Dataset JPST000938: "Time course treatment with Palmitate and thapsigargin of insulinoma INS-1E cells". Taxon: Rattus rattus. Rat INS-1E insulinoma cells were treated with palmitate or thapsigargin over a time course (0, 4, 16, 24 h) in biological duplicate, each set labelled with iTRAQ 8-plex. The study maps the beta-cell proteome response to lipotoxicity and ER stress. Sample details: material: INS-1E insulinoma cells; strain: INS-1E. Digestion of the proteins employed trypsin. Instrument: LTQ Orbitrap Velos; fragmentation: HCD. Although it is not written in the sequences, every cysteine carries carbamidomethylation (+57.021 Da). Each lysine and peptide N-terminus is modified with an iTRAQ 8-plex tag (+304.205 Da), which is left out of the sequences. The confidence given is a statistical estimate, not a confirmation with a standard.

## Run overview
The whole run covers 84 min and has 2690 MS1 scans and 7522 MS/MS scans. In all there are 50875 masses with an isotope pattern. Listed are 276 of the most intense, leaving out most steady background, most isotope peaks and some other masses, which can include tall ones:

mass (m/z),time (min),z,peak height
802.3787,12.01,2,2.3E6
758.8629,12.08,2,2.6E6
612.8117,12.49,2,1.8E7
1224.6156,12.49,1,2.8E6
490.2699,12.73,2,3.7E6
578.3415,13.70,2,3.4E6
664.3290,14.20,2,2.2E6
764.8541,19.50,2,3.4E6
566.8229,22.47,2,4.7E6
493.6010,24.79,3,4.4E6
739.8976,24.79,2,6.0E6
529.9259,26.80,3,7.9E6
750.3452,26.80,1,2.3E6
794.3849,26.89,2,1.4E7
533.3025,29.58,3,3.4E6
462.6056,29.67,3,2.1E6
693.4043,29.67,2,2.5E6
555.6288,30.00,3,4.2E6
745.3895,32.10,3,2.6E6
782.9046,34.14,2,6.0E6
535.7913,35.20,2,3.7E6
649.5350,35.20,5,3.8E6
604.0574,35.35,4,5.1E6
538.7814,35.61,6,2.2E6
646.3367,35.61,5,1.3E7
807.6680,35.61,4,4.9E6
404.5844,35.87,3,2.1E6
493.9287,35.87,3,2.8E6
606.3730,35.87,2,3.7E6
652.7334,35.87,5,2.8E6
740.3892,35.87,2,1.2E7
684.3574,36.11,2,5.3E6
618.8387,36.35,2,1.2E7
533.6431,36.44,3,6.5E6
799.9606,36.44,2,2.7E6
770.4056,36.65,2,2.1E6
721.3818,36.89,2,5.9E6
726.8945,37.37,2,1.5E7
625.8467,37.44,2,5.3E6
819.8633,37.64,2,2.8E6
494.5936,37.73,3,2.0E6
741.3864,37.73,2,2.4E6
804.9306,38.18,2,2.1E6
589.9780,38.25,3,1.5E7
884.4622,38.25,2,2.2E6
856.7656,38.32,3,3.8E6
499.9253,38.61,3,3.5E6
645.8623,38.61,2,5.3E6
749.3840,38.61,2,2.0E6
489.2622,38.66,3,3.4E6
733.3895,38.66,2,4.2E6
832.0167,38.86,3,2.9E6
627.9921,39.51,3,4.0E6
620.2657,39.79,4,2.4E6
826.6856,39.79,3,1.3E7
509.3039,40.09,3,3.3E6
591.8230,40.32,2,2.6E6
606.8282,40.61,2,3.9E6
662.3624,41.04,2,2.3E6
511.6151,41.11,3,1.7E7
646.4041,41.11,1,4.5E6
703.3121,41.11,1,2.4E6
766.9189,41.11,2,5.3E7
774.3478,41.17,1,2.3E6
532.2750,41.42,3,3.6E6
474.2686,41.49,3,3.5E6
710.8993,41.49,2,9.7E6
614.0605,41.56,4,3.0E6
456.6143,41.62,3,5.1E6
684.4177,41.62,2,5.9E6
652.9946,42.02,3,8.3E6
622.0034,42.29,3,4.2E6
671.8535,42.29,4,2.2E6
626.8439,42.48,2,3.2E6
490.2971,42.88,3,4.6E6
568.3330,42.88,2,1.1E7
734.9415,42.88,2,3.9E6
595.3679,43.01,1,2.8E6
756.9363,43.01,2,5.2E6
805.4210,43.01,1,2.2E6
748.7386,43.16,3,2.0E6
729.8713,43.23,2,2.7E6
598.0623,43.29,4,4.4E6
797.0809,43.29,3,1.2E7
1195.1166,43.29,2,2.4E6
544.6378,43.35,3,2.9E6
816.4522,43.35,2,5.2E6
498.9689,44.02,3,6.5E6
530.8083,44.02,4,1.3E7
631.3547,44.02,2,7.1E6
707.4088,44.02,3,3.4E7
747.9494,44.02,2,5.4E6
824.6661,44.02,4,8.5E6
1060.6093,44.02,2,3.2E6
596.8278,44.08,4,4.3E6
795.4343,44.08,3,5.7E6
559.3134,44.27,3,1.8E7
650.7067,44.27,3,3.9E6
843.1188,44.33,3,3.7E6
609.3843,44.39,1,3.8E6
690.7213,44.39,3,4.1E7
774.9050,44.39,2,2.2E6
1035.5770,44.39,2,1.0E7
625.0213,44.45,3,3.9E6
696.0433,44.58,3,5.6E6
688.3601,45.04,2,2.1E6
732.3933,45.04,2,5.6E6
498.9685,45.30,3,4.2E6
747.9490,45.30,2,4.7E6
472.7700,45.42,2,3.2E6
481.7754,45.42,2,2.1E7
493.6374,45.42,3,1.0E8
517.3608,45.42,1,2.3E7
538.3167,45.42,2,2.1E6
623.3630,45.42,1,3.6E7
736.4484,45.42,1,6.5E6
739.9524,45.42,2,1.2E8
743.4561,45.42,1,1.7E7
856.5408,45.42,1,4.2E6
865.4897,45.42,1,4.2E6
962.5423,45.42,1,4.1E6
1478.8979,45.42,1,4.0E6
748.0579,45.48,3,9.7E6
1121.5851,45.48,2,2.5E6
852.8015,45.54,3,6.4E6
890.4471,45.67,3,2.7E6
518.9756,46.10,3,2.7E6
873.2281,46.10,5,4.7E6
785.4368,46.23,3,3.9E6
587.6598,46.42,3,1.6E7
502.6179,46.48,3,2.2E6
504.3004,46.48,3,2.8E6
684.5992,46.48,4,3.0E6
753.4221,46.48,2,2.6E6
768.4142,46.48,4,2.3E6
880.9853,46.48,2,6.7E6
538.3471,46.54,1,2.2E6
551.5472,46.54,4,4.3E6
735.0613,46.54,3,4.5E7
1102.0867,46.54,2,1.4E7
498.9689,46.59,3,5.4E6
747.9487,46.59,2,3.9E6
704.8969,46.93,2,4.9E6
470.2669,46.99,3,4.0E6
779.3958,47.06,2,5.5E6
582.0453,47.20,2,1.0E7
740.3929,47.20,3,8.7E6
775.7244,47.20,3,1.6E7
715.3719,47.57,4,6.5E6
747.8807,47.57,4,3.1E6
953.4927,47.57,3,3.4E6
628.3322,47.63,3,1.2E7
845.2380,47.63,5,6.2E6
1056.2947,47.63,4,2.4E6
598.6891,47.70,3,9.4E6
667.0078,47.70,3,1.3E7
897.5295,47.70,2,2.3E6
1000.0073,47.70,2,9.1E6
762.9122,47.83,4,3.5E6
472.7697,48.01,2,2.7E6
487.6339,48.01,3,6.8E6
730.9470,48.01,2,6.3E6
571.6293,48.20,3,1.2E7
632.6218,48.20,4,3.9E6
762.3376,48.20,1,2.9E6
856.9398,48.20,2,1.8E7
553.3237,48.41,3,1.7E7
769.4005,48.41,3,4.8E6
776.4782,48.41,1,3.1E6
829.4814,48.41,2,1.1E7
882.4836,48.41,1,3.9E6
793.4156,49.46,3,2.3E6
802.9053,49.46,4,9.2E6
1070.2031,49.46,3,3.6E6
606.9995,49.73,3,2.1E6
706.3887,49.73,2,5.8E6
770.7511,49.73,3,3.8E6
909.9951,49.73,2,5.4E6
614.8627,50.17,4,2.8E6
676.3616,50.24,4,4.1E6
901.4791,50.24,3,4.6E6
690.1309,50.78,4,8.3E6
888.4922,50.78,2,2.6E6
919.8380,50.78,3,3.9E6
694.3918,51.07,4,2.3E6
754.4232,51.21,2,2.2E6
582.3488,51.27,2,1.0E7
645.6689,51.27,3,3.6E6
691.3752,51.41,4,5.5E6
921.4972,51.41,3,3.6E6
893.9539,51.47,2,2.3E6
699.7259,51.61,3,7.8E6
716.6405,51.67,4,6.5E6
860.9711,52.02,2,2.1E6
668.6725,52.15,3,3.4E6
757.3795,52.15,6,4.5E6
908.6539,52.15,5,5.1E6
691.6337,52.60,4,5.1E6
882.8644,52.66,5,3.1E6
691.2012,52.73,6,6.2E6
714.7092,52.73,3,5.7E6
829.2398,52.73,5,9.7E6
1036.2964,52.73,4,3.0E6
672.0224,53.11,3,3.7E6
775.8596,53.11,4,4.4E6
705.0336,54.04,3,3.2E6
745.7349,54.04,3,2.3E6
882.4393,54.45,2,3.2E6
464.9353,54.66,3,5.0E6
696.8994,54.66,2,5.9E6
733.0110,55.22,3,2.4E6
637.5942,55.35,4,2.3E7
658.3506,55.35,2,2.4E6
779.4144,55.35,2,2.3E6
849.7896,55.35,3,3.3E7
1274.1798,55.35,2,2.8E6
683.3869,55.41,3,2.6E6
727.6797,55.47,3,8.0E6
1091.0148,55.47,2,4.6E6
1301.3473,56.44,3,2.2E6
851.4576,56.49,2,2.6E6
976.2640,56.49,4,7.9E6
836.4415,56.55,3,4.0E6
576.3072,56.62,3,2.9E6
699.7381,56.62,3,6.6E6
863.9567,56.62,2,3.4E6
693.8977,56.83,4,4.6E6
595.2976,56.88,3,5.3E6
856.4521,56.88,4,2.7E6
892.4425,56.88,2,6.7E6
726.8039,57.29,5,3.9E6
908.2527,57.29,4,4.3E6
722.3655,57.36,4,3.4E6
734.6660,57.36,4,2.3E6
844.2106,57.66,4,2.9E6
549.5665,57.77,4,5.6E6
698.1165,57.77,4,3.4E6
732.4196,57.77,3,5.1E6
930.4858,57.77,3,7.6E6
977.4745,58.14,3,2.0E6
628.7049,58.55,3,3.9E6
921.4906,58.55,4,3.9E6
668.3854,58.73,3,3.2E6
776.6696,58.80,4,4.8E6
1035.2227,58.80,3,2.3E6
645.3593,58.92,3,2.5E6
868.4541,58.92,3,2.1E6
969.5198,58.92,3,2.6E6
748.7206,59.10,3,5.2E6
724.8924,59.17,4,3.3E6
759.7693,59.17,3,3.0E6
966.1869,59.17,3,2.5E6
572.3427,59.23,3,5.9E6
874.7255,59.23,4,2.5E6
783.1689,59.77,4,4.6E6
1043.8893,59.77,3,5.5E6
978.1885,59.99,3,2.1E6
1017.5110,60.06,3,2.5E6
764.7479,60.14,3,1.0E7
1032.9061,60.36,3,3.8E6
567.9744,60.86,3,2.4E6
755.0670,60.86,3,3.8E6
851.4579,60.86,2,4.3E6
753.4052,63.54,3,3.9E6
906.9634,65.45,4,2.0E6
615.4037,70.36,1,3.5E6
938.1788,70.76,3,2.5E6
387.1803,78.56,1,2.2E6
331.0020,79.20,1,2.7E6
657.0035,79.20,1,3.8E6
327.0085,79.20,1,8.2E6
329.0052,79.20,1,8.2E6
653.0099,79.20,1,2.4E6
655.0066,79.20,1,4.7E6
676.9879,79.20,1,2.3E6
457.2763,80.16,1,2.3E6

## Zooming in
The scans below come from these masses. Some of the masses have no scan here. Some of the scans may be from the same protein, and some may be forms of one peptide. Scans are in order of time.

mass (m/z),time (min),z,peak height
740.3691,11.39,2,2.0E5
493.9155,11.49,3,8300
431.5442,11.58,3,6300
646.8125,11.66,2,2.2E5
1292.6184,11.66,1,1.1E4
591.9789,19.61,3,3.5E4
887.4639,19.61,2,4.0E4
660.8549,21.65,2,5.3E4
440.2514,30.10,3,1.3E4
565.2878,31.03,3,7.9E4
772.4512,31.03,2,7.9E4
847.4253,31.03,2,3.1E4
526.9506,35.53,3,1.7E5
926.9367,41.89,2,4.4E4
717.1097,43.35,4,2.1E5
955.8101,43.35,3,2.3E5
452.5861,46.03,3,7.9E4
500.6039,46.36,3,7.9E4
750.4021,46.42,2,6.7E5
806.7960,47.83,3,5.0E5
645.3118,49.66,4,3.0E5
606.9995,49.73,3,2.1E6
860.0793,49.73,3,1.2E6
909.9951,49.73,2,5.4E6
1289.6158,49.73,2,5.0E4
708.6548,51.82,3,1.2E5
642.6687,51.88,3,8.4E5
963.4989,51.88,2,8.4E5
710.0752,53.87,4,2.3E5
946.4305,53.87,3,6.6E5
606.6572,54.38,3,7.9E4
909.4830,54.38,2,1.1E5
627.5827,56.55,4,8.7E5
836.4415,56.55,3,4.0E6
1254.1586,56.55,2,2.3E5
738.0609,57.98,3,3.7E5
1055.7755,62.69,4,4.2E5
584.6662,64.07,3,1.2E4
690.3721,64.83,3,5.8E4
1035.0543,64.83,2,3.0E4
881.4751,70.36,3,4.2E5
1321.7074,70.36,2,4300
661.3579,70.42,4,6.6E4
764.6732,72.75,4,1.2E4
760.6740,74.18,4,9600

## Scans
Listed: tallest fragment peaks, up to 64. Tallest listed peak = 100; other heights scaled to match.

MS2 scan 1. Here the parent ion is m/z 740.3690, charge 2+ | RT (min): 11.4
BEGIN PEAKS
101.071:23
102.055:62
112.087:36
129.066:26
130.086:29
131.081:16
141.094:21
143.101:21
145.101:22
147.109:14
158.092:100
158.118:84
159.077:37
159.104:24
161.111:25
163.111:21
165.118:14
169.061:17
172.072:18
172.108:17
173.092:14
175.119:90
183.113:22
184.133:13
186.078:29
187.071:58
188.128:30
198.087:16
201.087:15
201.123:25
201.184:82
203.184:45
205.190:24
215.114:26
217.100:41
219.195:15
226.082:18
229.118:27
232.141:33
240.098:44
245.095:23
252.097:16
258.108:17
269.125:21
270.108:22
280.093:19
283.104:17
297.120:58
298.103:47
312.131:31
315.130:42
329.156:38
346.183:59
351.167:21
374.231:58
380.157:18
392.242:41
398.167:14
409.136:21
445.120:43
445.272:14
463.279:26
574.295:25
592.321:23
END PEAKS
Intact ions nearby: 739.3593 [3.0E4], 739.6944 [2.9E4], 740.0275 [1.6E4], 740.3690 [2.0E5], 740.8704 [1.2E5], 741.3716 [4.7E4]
Fragment ions:
101.07 Imm-Q
102.06 Imm-E
112.09 Imm-R-NH3
158.09 y1-NH3
175.12 y1
215.11 y2-NH3
232.14 y2
297.12 internal-EQG-H2O
315.13 internal-EQG
329.16 y3-NH3
346.18 y3
392.24 b1
445.27 b2-H2O
463.28 b2
574.30 y5
592.32 b3
Best candidate: SAEQGEVENGR (confidence 0.99)

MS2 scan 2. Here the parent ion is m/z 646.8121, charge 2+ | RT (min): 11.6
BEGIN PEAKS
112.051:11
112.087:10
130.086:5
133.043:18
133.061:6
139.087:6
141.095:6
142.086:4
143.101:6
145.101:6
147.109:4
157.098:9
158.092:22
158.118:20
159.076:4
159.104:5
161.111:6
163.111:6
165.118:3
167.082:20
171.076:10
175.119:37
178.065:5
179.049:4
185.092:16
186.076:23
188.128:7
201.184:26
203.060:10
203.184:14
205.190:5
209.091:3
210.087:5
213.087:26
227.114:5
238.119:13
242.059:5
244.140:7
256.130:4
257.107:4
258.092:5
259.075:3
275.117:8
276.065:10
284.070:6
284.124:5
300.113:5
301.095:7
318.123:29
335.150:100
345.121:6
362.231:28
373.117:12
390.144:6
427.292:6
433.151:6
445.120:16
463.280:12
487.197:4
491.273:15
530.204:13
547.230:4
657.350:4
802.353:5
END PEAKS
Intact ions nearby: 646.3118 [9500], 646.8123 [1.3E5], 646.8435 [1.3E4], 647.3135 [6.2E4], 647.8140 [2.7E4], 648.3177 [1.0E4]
Fragment ions:
112.09 Imm-R-NH3
133.04 Imm-C(cam)
158.09 y1-NH3
175.12 y1
238.12 internal-PSA-H2O
256.13 internal-PSA
284.12 internal-APD
318.12 y2-NH3
335.15 y2
362.23 b1
373.12 internal-PDC
433.15 y3-NH3
463.28 a2
491.27 b2
530.20 y4-NH3
547.23 y4
657.35 b4-H2O
802.35 y7
Best candidate: GEPSAPDCR (confidence 0.99)

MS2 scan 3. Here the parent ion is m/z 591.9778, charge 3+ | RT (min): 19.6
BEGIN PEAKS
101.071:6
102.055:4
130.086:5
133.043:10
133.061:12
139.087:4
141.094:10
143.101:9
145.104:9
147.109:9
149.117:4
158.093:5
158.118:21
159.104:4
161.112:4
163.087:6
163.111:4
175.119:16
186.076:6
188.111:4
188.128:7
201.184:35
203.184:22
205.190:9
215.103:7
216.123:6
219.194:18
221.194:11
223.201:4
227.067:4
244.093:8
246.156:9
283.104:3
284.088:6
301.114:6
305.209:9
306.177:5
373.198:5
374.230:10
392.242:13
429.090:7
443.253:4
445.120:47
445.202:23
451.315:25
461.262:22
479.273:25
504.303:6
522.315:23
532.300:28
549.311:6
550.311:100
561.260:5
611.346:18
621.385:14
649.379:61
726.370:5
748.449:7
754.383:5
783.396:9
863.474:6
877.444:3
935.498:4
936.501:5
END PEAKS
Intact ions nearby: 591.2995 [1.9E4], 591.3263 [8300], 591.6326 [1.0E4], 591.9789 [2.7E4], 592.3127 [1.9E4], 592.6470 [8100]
Fragment ions:
101.07 Imm-Q
133.04 Imm-C(cam)
215.10 internal-VD
244.09 internal-DQ
301.11 internal-DQG
305.21 cleaved tag
306.18 y2++
392.24 b1
451.32 y1
461.26 b2-H2O
479.27 b2
522.32 a3
532.30 b3-H2O
550.31 b3
611.35 y2
621.39 a4
649.38 b4
726.37 y3
748.45 b5
783.40 y4
863.47 b6
Best candidate: SSAVVDQGDCK (confidence 0.99)

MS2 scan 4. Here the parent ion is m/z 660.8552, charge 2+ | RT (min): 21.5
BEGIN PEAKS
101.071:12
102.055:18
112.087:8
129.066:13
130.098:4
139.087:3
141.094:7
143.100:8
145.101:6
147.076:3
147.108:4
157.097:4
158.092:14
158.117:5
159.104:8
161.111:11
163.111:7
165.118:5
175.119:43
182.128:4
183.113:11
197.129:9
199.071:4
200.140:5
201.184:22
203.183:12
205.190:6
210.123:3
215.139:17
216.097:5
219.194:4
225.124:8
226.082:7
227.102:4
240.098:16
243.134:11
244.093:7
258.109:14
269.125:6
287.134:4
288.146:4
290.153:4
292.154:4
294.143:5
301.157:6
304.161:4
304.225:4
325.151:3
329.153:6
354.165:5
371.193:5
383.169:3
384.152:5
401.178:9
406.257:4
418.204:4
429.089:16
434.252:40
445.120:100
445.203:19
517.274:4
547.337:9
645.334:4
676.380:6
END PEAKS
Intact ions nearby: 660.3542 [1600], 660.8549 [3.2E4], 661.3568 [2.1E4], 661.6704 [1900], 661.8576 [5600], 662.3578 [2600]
Fragment ions:
101.07 Imm-Q
102.06 Imm-E
112.09 Imm-R-NH3
158.09 y1-NH3
175.12 y1
287.13 y2-NH3
304.16 y2
371.19 internal-IEQ
401.18 y3-NH3
406.26 a1
418.20 y3
434.25 b1
517.27 y4
547.34 b2
645.33 y5
676.38 b3
Best candidate: EIEQVNER (confidence 0.50); alternatively ELEQVNER (confidence 0.50)
Leucine and isoleucine cannot be told apart here.

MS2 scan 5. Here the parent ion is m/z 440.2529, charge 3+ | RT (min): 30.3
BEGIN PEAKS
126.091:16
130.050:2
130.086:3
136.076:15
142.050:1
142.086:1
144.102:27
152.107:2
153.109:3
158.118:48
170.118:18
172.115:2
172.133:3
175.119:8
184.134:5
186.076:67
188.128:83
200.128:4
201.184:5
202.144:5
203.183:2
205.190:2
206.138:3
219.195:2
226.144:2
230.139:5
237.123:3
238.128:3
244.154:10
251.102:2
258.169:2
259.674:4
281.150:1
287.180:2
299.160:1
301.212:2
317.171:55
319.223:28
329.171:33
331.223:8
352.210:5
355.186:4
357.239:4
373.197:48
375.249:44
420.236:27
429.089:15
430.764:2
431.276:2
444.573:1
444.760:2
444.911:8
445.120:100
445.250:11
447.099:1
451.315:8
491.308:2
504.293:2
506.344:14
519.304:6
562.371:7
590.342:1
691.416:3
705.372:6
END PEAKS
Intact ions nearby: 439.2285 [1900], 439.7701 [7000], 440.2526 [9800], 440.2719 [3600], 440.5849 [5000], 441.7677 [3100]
Fragment ions: -
Best candidate: not identified

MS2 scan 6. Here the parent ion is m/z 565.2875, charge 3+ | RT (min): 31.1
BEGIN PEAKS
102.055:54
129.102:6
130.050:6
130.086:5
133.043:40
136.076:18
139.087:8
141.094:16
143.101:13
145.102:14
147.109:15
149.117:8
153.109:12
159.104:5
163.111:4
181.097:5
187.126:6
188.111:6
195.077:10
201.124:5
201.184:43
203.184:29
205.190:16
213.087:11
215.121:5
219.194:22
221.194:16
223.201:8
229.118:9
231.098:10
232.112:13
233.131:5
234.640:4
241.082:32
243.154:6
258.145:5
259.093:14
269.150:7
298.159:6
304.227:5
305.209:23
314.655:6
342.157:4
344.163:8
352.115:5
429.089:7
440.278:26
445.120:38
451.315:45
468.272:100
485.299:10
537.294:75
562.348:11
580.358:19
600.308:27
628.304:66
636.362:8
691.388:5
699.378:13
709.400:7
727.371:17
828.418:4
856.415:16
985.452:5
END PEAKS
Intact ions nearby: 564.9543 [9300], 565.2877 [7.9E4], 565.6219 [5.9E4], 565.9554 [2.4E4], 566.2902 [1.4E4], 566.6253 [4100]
Fragment ions:
102.06 Imm-E
133.04 Imm-C(cam)
136.08 Imm-Y
305.21 cleaved tag
440.28 a1
451.32 y1
468.27 b1
562.35 y2-H2O
580.36 y2
600.31 a2
628.30 b2
691.39 y3-H2O
699.38 a3
709.40 y3
727.37 b3
828.42 a4
856.42 b4
985.45 b5
Best candidate: YCVEEEEK (confidence 0.99)

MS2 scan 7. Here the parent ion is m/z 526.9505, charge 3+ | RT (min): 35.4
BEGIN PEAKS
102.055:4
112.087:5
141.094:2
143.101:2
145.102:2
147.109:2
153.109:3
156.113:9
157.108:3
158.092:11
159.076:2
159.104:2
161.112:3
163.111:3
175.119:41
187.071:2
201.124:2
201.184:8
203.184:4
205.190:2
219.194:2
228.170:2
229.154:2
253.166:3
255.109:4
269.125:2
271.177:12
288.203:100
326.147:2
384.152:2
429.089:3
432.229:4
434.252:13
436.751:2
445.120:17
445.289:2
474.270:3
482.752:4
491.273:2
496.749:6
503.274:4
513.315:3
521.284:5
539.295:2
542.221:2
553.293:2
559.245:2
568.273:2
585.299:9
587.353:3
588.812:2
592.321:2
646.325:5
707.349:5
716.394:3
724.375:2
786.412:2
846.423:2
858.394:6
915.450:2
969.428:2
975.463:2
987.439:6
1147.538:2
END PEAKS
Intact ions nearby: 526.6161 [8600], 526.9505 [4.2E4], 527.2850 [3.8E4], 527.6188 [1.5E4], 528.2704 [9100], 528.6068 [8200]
Fragment ions:
102.06 Imm-E
112.09 Imm-R-NH3
157.11 y1-H2O
158.09 y1-NH3
159.08 internal-SA
175.12 y1
187.07 internal-AD
271.18 y2-NH3
288.20 y2
432.23 b5++
434.25 b1
436.75 y7++
474.27 y4
496.75 b6++
503.27 b2-H2O
521.28 b2
553.29 b7++
587.35 y5
588.81 b8++
592.32 b3
646.33 b9++
707.35 b4
716.39 y6
846.42 b5-NH3
975.46 b6-NH3
Best candidate: ESADREIADLR (confidence 0.99)

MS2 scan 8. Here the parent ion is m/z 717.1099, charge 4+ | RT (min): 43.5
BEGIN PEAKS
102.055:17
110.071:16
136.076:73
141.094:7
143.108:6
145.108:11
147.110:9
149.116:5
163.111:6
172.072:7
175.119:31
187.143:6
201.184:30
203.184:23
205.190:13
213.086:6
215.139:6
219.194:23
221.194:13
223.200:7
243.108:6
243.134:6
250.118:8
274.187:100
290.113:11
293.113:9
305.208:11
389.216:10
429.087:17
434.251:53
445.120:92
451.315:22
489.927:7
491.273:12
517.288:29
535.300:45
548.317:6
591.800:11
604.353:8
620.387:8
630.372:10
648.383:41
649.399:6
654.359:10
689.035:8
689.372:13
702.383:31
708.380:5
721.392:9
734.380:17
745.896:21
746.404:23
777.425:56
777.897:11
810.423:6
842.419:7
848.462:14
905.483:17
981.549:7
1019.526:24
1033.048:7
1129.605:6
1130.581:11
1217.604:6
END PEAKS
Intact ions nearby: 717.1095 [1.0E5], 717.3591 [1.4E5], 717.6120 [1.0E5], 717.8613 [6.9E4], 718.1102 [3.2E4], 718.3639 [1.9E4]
Fragment ions:
102.06 Imm-E
136.08 Imm-Y
172.07 internal-GN
175.12 y1
187.14 internal-TL-CO
215.14 internal-TL
243.11 internal-AGN
243.13 internal-LE
274.19 y2
293.11 internal-YE
305.21 cleaved tag
389.22 y3
434.25 b1
489.93 y9+++
491.27 y5++
517.29 b2-H2O
535.30 b2
620.39 a3
630.37 b3-H2O
648.38 b3
702.38 y9-CH4SO++
734.38 y9++
745.90 y10-CH4SO++
746.40 y10-CH4SO++ iso1
777.43 b4
777.90 y10++
810.42 y11-CH4SO++
842.42 y11++
848.46 b5
905.48 b6
981.55 y5
1019.53 b7
Best candidate: ETLEAGNYESPM[Oxidation]ELCKDVR (confidence 0.99)

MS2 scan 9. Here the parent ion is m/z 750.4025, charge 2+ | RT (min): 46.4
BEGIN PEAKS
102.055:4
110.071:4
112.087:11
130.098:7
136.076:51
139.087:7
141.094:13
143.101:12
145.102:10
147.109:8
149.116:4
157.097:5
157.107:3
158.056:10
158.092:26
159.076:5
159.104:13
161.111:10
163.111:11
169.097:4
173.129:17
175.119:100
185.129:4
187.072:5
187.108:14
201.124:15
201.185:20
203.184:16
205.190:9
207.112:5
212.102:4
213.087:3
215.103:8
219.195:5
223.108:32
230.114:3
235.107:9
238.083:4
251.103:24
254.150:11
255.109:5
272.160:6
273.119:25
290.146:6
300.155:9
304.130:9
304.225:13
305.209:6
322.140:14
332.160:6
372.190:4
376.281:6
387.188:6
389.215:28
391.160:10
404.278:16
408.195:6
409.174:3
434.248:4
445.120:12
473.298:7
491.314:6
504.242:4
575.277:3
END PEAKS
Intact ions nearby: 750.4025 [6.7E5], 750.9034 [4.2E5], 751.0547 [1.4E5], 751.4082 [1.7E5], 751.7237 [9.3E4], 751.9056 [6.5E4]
Fragment ions:
112.09 Imm-R-NH3
136.08 Imm-Y
157.11 y1-H2O
158.09 y1-NH3
175.12 y1
254.15 internal-ASL-H2O
272.16 internal-ASL
273.12 y2-NH3
290.15 y2
300.16 internal-LAD
304.13 internal-SYA-H2O
305.21 cleaved tag
322.14 internal-SYA
372.19 y3-NH3
387.19 internal-SLAD
389.22 y3
404.28 b1
409.17 internal-SYAS
473.30 b2-H2O
491.31 b2
504.24 y4
575.28 y5
Best candidate: VSYASLADVDR (confidence 0.99)

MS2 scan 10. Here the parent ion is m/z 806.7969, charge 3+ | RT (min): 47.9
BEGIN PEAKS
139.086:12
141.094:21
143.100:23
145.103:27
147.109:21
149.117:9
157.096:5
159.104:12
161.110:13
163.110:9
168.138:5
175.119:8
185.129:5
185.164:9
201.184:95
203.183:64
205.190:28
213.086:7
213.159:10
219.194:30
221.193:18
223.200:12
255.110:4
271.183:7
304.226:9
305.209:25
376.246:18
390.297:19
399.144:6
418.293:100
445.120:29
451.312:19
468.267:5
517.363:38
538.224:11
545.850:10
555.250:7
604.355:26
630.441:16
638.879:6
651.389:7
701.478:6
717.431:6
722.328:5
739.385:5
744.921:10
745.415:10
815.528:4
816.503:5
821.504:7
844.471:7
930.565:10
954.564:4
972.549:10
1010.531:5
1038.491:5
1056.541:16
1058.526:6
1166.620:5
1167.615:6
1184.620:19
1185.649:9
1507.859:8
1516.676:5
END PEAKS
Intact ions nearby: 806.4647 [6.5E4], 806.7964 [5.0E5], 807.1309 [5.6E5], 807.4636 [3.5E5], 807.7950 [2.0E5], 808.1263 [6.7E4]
Fragment ions:
305.21 cleaved tag
390.30 a1
399.14 internal-DPDA
418.29 b1
451.31 y1
517.36 b2
545.85 y7++
555.25 internal-PDADR
630.44 b3
638.88 y9++
651.39 y3
701.48 b4
744.92 y11++
745.42 y11++ iso1
815.53 b5
821.50 y5
930.57 b6
Best candidate: IVLANDPDADRLAVAEK (confidence 0.99)

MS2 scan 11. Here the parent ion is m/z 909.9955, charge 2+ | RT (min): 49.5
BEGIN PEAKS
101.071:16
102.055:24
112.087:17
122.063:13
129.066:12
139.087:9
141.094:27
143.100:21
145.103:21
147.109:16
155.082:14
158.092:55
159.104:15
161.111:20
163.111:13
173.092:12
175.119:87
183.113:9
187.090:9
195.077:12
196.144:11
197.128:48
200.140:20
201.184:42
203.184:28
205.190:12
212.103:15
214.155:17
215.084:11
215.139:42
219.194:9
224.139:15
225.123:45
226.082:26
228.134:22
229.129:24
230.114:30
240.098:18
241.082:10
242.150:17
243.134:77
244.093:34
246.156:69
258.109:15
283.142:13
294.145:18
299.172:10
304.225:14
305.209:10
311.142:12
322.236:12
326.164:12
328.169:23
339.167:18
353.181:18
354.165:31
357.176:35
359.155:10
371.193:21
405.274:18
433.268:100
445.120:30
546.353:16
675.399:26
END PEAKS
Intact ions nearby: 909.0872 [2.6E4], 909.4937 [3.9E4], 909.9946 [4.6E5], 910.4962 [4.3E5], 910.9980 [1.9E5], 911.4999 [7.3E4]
Fragment ions:
101.07 Imm-Q
102.06 Imm-E
112.09 Imm-R-NH3
158.09 y1-NH3
175.12 y1
229.13 y2-NH3
246.16 y2
299.17 internal-NLA
305.21 cleaved tag
339.17 internal-LEN-H2O
357.18 internal-LEN
359.16 internal-TQE
405.27 a1
433.27 b1
546.35 b2
675.40 b3
Best candidate: QLELENLATQEAR (confidence 0.90)

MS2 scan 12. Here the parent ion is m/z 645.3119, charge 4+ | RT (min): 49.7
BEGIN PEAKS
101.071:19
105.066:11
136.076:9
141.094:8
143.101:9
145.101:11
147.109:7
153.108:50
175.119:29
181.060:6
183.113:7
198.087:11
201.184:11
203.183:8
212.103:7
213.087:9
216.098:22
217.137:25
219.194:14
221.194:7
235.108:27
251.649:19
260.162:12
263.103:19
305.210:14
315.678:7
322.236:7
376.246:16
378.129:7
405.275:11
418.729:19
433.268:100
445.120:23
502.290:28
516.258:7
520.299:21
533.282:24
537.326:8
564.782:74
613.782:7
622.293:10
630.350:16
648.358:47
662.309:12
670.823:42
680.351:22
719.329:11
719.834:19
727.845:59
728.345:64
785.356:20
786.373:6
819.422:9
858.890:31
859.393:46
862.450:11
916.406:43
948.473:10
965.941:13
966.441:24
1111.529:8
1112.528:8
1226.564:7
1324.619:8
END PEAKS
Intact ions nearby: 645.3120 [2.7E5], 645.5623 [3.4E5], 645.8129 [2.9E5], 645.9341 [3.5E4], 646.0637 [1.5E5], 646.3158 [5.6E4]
Fragment ions:
101.07 Imm-Q
136.08 Imm-Y
175.12 y1
198.09 internal-SQ-H2O
212.10 internal-NP
213.09 internal-PD
216.10 internal-SQ
235.11 internal-DF-CO
263.10 internal-DF
305.21 cleaved tag
378.13 internal-DFD
405.28 a1
418.73 y6++
433.27 b1
502.29 b2-H2O
516.26 y4-NH3
520.30 b2
533.28 y4
564.78 y8++
613.78 y9-NH3++
622.29 y9++
630.35 b3-H2O
648.36 b3
662.31 y10-NH3++
670.82 y10++
680.35 y5
719.33 y11-NH3++
719.83 y11-NH3++ iso1
727.85 y11++
728.35 y11++ iso1
785.36 y12++
819.42 y6-NH3
858.89 y13++
859.39 y13++ iso1
862.45 b5
916.41 y14++
948.47 y7-NH3
965.94 y15++
966.44 y15++ iso1
1111.53 y8-NH3
1112.53 y8-NH3 iso1
1226.56 y9-NH3
Best candidate: QSQVDFDNPDYERFPNFR (confidence 0.99)

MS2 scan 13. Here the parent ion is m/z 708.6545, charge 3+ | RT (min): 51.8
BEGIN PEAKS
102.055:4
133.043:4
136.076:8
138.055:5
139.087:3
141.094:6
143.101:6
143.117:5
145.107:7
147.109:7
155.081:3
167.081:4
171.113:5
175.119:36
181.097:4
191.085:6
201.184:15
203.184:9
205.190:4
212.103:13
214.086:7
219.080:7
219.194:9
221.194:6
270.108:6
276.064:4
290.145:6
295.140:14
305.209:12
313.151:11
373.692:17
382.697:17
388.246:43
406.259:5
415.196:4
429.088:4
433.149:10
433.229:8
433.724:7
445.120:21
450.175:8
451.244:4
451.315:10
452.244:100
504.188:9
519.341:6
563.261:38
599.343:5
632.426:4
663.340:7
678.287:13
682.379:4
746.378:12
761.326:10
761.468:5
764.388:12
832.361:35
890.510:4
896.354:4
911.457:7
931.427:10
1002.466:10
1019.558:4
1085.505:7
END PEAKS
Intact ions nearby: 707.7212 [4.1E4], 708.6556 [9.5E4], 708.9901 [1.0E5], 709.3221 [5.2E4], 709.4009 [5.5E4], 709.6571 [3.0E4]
Fragment ions: -
Best candidate: unassigned

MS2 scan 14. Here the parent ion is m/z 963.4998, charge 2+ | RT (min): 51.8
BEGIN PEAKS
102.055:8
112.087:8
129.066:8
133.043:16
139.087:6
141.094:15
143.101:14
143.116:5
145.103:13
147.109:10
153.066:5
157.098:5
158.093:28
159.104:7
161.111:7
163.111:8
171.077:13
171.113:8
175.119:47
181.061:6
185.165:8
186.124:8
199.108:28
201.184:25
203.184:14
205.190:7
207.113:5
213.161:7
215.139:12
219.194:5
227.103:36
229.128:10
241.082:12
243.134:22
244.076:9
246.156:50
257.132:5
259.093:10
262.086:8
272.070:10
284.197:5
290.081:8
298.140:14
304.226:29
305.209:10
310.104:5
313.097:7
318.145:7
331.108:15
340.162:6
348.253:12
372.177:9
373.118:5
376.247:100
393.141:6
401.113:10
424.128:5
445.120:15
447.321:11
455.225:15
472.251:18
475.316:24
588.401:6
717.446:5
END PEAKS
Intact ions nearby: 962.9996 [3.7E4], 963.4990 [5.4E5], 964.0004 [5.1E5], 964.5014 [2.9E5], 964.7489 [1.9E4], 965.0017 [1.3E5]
Fragment ions:
102.06 Imm-E
112.09 Imm-R-NH3
133.04 Imm-C(cam)
158.09 y1-NH3
175.12 y1
229.13 y2-NH3
246.16 y2
298.14 internal-PEA
305.21 cleaved tag
348.25 a1
372.18 internal-LEE
376.25 b1
447.32 a2
455.23 y4-NH3
472.25 y4
475.32 b2
588.40 b3
717.45 b4
Best candidate: AVLEECTSFIPEAR (confidence 0.99)

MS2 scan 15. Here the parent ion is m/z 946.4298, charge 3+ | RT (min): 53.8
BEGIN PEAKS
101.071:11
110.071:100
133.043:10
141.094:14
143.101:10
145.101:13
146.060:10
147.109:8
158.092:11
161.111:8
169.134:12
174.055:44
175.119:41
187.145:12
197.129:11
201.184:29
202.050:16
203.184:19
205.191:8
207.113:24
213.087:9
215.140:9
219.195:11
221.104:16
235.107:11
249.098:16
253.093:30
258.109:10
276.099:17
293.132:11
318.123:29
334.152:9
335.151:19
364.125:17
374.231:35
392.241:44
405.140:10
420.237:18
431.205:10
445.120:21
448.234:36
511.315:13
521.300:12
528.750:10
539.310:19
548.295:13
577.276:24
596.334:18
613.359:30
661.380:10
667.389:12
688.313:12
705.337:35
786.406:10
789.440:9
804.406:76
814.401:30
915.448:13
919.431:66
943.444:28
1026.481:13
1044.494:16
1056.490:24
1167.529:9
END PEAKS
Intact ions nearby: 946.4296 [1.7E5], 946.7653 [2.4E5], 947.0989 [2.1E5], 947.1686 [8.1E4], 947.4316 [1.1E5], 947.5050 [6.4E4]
Fragment ions:
101.07 Imm-Q
110.07 Imm-H
133.04 Imm-C(cam)
158.09 y1-NH3
175.12 y1
187.15 internal-TL-CO
197.13 internal-TL-H2O
207.11 internal-SF-CO
215.14 internal-TL
235.11 internal-SF
253.09 internal-HD
258.11 internal-QE
276.10 internal-GW[Dioxidation]
318.12 y2-NH3
335.15 y2
392.24 b1
405.14 internal-GW[Dioxidation]E
431.21 y3-NH3
448.23 y3
511.32 a2
521.30 b2-H2O
528.75 y8++
539.31 b2
577.28 y4
596.33 b3
688.31 y5-NH3
705.34 y5
786.41 a4
804.41 y6
814.40 b4
915.45 a5
919.43 y7
943.44 b5
1026.48 b6-H2O
1044.49 b6
1056.49 y8
1167.53 y9-NH3
Best candidate: SFGW[Dioxidation]ETLDSFM[Oxidation]QHDVQELCR (confidence 0.90)

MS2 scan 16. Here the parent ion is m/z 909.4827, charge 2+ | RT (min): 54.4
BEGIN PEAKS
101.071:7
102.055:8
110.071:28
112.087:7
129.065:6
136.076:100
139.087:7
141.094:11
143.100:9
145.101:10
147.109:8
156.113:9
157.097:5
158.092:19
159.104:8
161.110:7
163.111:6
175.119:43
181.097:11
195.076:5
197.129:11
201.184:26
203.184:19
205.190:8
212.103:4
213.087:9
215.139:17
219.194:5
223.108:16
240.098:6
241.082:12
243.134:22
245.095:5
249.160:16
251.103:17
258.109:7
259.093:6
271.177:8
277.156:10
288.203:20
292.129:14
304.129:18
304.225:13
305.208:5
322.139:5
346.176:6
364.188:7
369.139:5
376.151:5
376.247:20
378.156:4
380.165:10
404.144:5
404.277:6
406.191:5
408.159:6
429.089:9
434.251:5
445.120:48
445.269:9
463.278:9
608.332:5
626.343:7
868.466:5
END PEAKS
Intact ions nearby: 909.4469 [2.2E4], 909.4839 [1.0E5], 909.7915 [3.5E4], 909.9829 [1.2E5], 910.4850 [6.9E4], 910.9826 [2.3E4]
Fragment ions:
101.07 Imm-Q
102.06 Imm-E
112.09 Imm-R-NH3
136.08 Imm-Y
158.09 y1-NH3
175.12 y1
271.18 y2-NH3
288.20 y2
305.21 cleaved tag
346.18 internal-SYL-H2O
364.19 internal-SYL
376.25 b1
406.19 internal-YLE
445.27 b2-H2O
463.28 b2
608.33 b3-H2O
626.34 b3
868.47 b5
Best candidate: ASYLEIYQEEIR (confidence 0.99)

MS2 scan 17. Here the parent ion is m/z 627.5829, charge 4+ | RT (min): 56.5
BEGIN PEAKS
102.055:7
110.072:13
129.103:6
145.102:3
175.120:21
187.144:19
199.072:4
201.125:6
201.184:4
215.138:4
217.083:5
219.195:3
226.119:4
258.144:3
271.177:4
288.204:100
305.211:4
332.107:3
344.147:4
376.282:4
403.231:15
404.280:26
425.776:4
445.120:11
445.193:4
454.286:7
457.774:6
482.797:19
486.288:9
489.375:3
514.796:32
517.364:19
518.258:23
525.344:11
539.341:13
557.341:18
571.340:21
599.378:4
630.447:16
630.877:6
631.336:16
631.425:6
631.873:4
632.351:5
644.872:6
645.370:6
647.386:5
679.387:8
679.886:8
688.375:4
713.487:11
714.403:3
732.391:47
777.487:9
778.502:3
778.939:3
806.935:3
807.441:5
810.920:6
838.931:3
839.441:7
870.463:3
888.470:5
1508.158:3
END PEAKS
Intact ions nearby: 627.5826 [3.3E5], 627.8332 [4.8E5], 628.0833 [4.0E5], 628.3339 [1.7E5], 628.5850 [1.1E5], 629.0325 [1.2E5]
Fragment ions:
102.06 Imm-E
110.07 Imm-H
175.12 y1
187.14 internal-TL-CO
199.07 internal-SE-H2O
201.13 internal-VT
215.14 internal-TL
217.08 internal-SE
258.14 internal-GVT
271.18 y2-NH3
288.20 y2
305.21 cleaved tag
332.11 internal-SED
344.15 internal-LDD
376.28 a1
403.23 y3
404.28 b1
445.19 internal-TLDD
457.77 b5++
486.29 b6++
489.38 a2
514.80 b7++
517.36 b2
518.26 y4
571.34 b8++
630.45 b3
631.34 y5
632.35 y5 iso1
644.87 b9++
645.37 b9++ iso1
679.39 b10-H2O++
679.89 b10-H2O++ iso1
688.38 b10++
713.49 b4-CH4SO
732.39 y6
777.49 b4
778.50 b4 iso1
838.93 b13++
870.46 y8-H2O
888.47 y8
Best candidate: VLIM[Oxidation]HGGLFSEDGVTLDDIR (confidence 0.99)

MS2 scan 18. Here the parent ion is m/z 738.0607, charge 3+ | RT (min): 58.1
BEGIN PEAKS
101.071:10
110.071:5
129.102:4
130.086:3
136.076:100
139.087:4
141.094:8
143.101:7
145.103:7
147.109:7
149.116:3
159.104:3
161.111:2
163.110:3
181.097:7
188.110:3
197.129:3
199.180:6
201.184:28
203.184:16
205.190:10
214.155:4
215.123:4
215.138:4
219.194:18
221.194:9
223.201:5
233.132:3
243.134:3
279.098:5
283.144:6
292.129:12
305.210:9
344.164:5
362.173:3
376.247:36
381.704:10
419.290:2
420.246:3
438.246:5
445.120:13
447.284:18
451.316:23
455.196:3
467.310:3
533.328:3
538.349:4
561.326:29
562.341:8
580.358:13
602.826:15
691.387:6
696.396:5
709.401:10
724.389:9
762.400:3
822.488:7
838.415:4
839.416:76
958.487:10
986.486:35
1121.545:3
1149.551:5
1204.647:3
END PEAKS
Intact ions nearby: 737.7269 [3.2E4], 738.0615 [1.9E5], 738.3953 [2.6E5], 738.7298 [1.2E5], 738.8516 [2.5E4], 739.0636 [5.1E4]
Fragment ions:
101.07 Imm-Q
136.08 Imm-Y
215.14 internal-LE-CO
243.13 internal-LE
279.10 internal-YD
292.13 internal-YQ
305.21 cleaved tag
376.25 b1
419.29 a2
447.28 b2
451.32 y1
533.33 a3
561.33 b3
562.34 y2-H2O
580.36 y2
691.39 y3-H2O
696.40 a4
709.40 y3
724.39 b4
822.49 y4
839.42 b5
958.49 a6
986.49 b6
1121.55 a7
1149.55 b7
Best candidate: AANYDFYQLLEEK (confidence 0.99)

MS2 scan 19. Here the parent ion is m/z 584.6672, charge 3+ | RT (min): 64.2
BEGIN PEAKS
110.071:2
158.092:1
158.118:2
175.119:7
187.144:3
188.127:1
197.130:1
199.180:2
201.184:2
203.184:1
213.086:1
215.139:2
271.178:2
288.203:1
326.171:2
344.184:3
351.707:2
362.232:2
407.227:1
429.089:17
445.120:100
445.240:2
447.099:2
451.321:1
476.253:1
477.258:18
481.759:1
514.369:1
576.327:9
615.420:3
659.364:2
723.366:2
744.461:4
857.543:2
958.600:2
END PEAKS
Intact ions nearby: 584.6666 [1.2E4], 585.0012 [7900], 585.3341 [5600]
Fragment ions:
158.09 y1-NH3
175.12 y1
271.18 y2-NH3
288.20 y2
326.17 internal-TLE-H2O
344.18 internal-TLE
362.23 b1
477.26 b2
514.37 y4
576.33 b3
615.42 y5
659.36 b4-CH4SO
723.37 b4
744.46 y6
857.54 y7
958.60 y8
Best candidate: GDVM[Oxidation]ATLETLLLR (confidence 0.99)

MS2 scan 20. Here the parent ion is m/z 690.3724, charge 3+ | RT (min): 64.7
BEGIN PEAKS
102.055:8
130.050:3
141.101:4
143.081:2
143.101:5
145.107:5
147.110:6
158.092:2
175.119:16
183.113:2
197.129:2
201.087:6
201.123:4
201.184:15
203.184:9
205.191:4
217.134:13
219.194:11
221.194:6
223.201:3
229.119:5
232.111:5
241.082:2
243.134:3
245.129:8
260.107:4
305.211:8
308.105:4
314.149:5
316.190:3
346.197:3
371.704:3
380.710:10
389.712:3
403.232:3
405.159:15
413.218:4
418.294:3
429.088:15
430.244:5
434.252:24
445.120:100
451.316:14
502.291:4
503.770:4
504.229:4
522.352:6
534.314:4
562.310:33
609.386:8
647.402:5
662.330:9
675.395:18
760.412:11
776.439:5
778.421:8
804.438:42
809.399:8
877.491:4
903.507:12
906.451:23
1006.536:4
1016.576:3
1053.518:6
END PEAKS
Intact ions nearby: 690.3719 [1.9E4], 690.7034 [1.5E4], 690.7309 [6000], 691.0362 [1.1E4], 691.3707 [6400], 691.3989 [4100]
Fragment ions:
102.06 Imm-E
158.09 y1-NH3
175.12 y1
243.13 y4-NH3++
305.21 cleaved tag
403.23 y3
405.16 internal-PFC
434.25 b1
502.29 y4
504.23 internal-PFCV
534.31 a2
562.31 b2
647.40 a3
662.33 y5
675.40 b3
776.44 a4
804.44 b4
809.40 y6
903.51 b5
906.45 y7
1016.58 b6
1053.52 y8
Best candidate: EQLEVLFPFCVVER (confidence 0.99)

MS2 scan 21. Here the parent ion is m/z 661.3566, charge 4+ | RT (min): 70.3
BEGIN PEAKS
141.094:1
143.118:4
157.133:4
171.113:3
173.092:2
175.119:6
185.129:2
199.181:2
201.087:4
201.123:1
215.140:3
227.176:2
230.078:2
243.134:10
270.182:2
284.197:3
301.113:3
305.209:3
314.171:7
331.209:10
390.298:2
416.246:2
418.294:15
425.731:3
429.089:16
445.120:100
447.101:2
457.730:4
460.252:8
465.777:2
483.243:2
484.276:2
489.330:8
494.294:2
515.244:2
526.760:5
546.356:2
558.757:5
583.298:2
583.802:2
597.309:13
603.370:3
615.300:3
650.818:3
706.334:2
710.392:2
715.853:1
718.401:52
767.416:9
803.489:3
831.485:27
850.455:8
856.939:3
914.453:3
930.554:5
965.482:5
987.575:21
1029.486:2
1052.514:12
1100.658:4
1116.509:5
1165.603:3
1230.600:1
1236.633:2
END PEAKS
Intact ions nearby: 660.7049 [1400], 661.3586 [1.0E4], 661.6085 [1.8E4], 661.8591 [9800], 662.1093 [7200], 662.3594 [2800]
Fragment ions:
143.12 internal-GL-CO
157.13 internal-AL-CO
171.11 internal-GL
173.09 internal-EA-CO
175.12 y1
185.13 internal-AL
199.18 internal-LL-CO
201.09 internal-EA
201.12 internal-LS
215.14 internal-LE-CO
227.18 internal-LL
230.08 internal-GGD
243.13 internal-LE
270.18 internal-LVG
284.20 internal-GLL
301.11 internal-AGGD
305.21 cleaved tag
314.17 internal-LEA
331.21 y3
390.30 a1
418.29 b1
425.73 y8-CH4SO++
457.73 y8++
460.25 y4
483.24 y9-CH4SO++
489.33 b2
515.24 y9++
526.76 y10-CH4SO++
546.36 b3
558.76 y10++
583.30 y11-CH4SO++
583.80 y11-CH4SO++ iso1
597.31 y5
603.37 b4
615.30 y11++
650.82 y12++
706.33 y13-H2O++
710.39 y6
718.40 b5
767.42 y7
803.49 a6
831.49 b6
850.46 y8-CH4SO
856.94 y16++
914.45 y8
930.55 b7
965.48 y9-CH4SO
987.58 b8
1029.49 y9
1052.51 y10-CH4SO
1100.66 b9
1116.51 y10
1165.60 y11-CH4SO
1236.63 y12-CH4SO
Best candidate: LAGGDLVGLLEALSDM[Oxidation]GLHEGVR (confidence 0.99)

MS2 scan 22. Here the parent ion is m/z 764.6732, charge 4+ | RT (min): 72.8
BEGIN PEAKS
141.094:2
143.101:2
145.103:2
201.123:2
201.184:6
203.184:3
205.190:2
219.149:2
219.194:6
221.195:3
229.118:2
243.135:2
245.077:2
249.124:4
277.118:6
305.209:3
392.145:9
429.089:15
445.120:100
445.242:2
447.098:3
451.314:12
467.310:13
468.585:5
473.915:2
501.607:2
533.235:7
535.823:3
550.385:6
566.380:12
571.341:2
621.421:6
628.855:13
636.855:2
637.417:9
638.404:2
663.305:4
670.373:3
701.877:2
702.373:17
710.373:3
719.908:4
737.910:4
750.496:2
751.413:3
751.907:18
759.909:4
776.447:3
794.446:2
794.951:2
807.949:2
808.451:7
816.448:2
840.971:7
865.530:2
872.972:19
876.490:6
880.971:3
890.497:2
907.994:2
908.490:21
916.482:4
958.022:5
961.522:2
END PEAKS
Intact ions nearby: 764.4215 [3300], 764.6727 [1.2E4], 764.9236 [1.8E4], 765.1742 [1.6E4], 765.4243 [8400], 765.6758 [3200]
Fragment ions:
305.21 cleaved tag
451.31 y1
535.82 b4++
550.39 y2
571.34 b5++
621.42 y3
628.86 b6++
710.37 b7++
759.91 b8++
807.95 b9-NH3++
816.45 b9++
880.97 b10++
916.48 b11++
958.02 y14++
Best candidate: GFEKADM[Dioxidation]VIEAVFEDLAVK (confidence 0.90)

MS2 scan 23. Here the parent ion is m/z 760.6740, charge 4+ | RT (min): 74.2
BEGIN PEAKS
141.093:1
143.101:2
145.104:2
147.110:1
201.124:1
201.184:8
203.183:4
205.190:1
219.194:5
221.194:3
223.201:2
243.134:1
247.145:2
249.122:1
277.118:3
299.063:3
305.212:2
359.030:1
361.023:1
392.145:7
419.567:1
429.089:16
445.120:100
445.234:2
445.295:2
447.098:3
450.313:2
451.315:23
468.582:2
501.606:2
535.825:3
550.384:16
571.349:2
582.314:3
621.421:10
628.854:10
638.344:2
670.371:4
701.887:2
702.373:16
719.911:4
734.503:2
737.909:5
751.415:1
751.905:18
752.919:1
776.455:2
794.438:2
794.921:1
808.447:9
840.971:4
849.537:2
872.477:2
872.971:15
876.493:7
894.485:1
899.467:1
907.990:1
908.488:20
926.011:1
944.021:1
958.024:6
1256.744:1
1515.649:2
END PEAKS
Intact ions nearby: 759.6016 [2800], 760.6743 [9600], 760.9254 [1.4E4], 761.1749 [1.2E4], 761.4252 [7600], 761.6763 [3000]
Against scan 22, this peptide measures about 16.00 Da lighter. Shared peaks include scan 22's b4++, b5++, b6++, y1, y2 and y3. Shifted by that mass, divided by the ion's charge: scan 22's b7++ to 702.37, b8++ to 751.91, b9++ to 808.45, b10++ to 872.97, b11++ to 908.49.
Fragment ions:
243.13 internal-IE
247.15 internal-VF
249.12 internal-FE-CO
277.12 internal-FE
305.21 cleaved tag
392.15 internal-FED
451.32 y1
535.83 b4++
550.38 y2
571.35 b5++
621.42 y3
628.85 b6++
638.34 b3
670.37 y18++++
702.37 b7++
734.50 y4
751.91 b8++
808.45 b9++
849.54 y5
872.97 b10++
908.49 b11++
958.02 b12++
Best candidate: GFEKADM[Oxidation]VIEAVFEDLAVK (confidence 0.99)

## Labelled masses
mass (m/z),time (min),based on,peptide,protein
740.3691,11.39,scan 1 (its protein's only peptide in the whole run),SAEQGEVENGR,Trappc6b (rests on one peptide)
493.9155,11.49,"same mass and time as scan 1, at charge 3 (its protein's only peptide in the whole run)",SAEQGEVENGR,Trappc6b (rests on one peptide)
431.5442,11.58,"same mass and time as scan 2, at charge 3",GEPSAPDCR,Arhgef1
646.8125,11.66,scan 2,GEPSAPDCR,Arhgef1
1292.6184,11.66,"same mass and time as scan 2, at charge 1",GEPSAPDCR,Arhgef1
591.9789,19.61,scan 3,SSAVVDQGDCK,Phip
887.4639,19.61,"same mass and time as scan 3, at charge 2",SSAVVDQGDCK,Phip
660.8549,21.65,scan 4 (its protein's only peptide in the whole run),EIEQVNER (I or L uncertain),Tfpt (rests on one peptide)
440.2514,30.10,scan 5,unknown,-
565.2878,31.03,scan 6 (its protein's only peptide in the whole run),YCVEEEEK,Gtf2i (rests on one peptide)
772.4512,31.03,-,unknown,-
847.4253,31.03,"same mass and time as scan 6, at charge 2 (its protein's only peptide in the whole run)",YCVEEEEK,Gtf2i (rests on one peptide)
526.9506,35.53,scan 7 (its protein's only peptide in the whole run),ESADREIADLR,Rabep1 (rests on one peptide)
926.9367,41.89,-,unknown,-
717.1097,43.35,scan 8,ETLEAGNYESPM[Oxidation]ELCKDVR,Phip
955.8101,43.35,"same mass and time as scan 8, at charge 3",ETLEAGNYESPM[Oxidation]ELCKDVR,Phip
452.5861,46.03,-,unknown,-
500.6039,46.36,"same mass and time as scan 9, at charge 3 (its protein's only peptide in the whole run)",VSYASLADVDR,Aldh1l2 (rests on one peptide)
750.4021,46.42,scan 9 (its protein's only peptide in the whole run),VSYASLADVDR,Aldh1l2 (rests on one peptide)
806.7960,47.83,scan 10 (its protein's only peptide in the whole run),IVLANDPDADRLAVAEK,Pgm2 (rests on one peptide)
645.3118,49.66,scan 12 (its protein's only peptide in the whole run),QSQVDFDNPDYERFPNFR,Hif1an (rests on one peptide)
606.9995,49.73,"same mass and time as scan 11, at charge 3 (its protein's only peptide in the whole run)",QLELENLATQEAR,Ptpn1 (rests on one peptide)
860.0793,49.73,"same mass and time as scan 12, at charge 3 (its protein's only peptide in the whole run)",QSQVDFDNPDYERFPNFR,Hif1an (rests on one peptide)
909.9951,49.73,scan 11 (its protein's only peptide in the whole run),QLELENLATQEAR,Ptpn1 (rests on one peptide)
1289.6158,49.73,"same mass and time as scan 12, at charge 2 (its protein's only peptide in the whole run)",QSQVDFDNPDYERFPNFR,Hif1an (rests on one peptide)
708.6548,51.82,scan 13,unknown,-
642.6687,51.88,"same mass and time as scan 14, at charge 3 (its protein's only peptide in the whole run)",AVLEECTSFIPEAR,Cmpk2 (rests on one peptide)
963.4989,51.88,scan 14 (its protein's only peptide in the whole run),AVLEECTSFIPEAR,Cmpk2 (rests on one peptide)
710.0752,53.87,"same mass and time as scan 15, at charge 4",SFGW[Dioxidation]ETLDSFM[Oxidation]QHDVQELCR,Usp7
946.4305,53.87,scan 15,SFGW[Dioxidation]ETLDSFM[Oxidation]QHDVQELCR,Usp7
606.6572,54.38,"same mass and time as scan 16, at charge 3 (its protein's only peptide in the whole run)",ASYLEIYQEEIR,Kif3b (rests on one peptide)
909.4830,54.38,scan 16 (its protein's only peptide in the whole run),ASYLEIYQEEIR,Kif3b (rests on one peptide)
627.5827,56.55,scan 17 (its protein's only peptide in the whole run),VLIM[Oxidation]HGGLFSEDGVTLDDIR,Ppp5c (rests on one peptide)
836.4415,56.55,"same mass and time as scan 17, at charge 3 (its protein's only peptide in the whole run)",VLIM[Oxidation]HGGLFSEDGVTLDDIR,Ppp5c (rests on one peptide)
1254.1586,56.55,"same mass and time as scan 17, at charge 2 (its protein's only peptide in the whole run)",VLIM[Oxidation]HGGLFSEDGVTLDDIR,Ppp5c (rests on one peptide)
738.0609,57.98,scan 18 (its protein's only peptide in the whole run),AANYDFYQLLEEK,Smg8 (rests on one peptide)
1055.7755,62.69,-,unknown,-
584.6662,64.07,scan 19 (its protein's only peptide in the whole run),GDVM[Oxidation]ATLETLLLR,Trerf1 (rests on one peptide)
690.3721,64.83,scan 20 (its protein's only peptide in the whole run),EQLEVLFPFCVVER,Ric1 (rests on one peptide)
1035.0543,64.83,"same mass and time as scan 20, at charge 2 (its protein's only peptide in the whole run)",EQLEVLFPFCVVER,Ric1 (rests on one peptide)
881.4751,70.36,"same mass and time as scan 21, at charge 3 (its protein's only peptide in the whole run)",LAGGDLVGLLEALSDM[Oxidation]GLHEGVR,Nfkb2 (rests on one peptide)
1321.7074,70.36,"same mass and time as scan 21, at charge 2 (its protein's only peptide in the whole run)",LAGGDLVGLLEALSDM[Oxidation]GLHEGVR,Nfkb2 (rests on one peptide)
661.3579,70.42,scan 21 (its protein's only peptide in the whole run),LAGGDLVGLLEALSDM[Oxidation]GLHEGVR,Nfkb2 (rests on one peptide)
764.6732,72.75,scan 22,GFEKADM[Dioxidation]VIEAVFEDLAVK,Hadha
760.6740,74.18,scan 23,GFEKADM[Oxidation]VIEAVFEDLAVK,Hadha

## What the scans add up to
- Scans 3 and 8: 2 peptides of Pleckstrin homology domain interacting protein (Phip, F1M3B3, Rattus norvegicus). These scans cover residues 1376-1394 and 1611-1621 of its 1830 residues.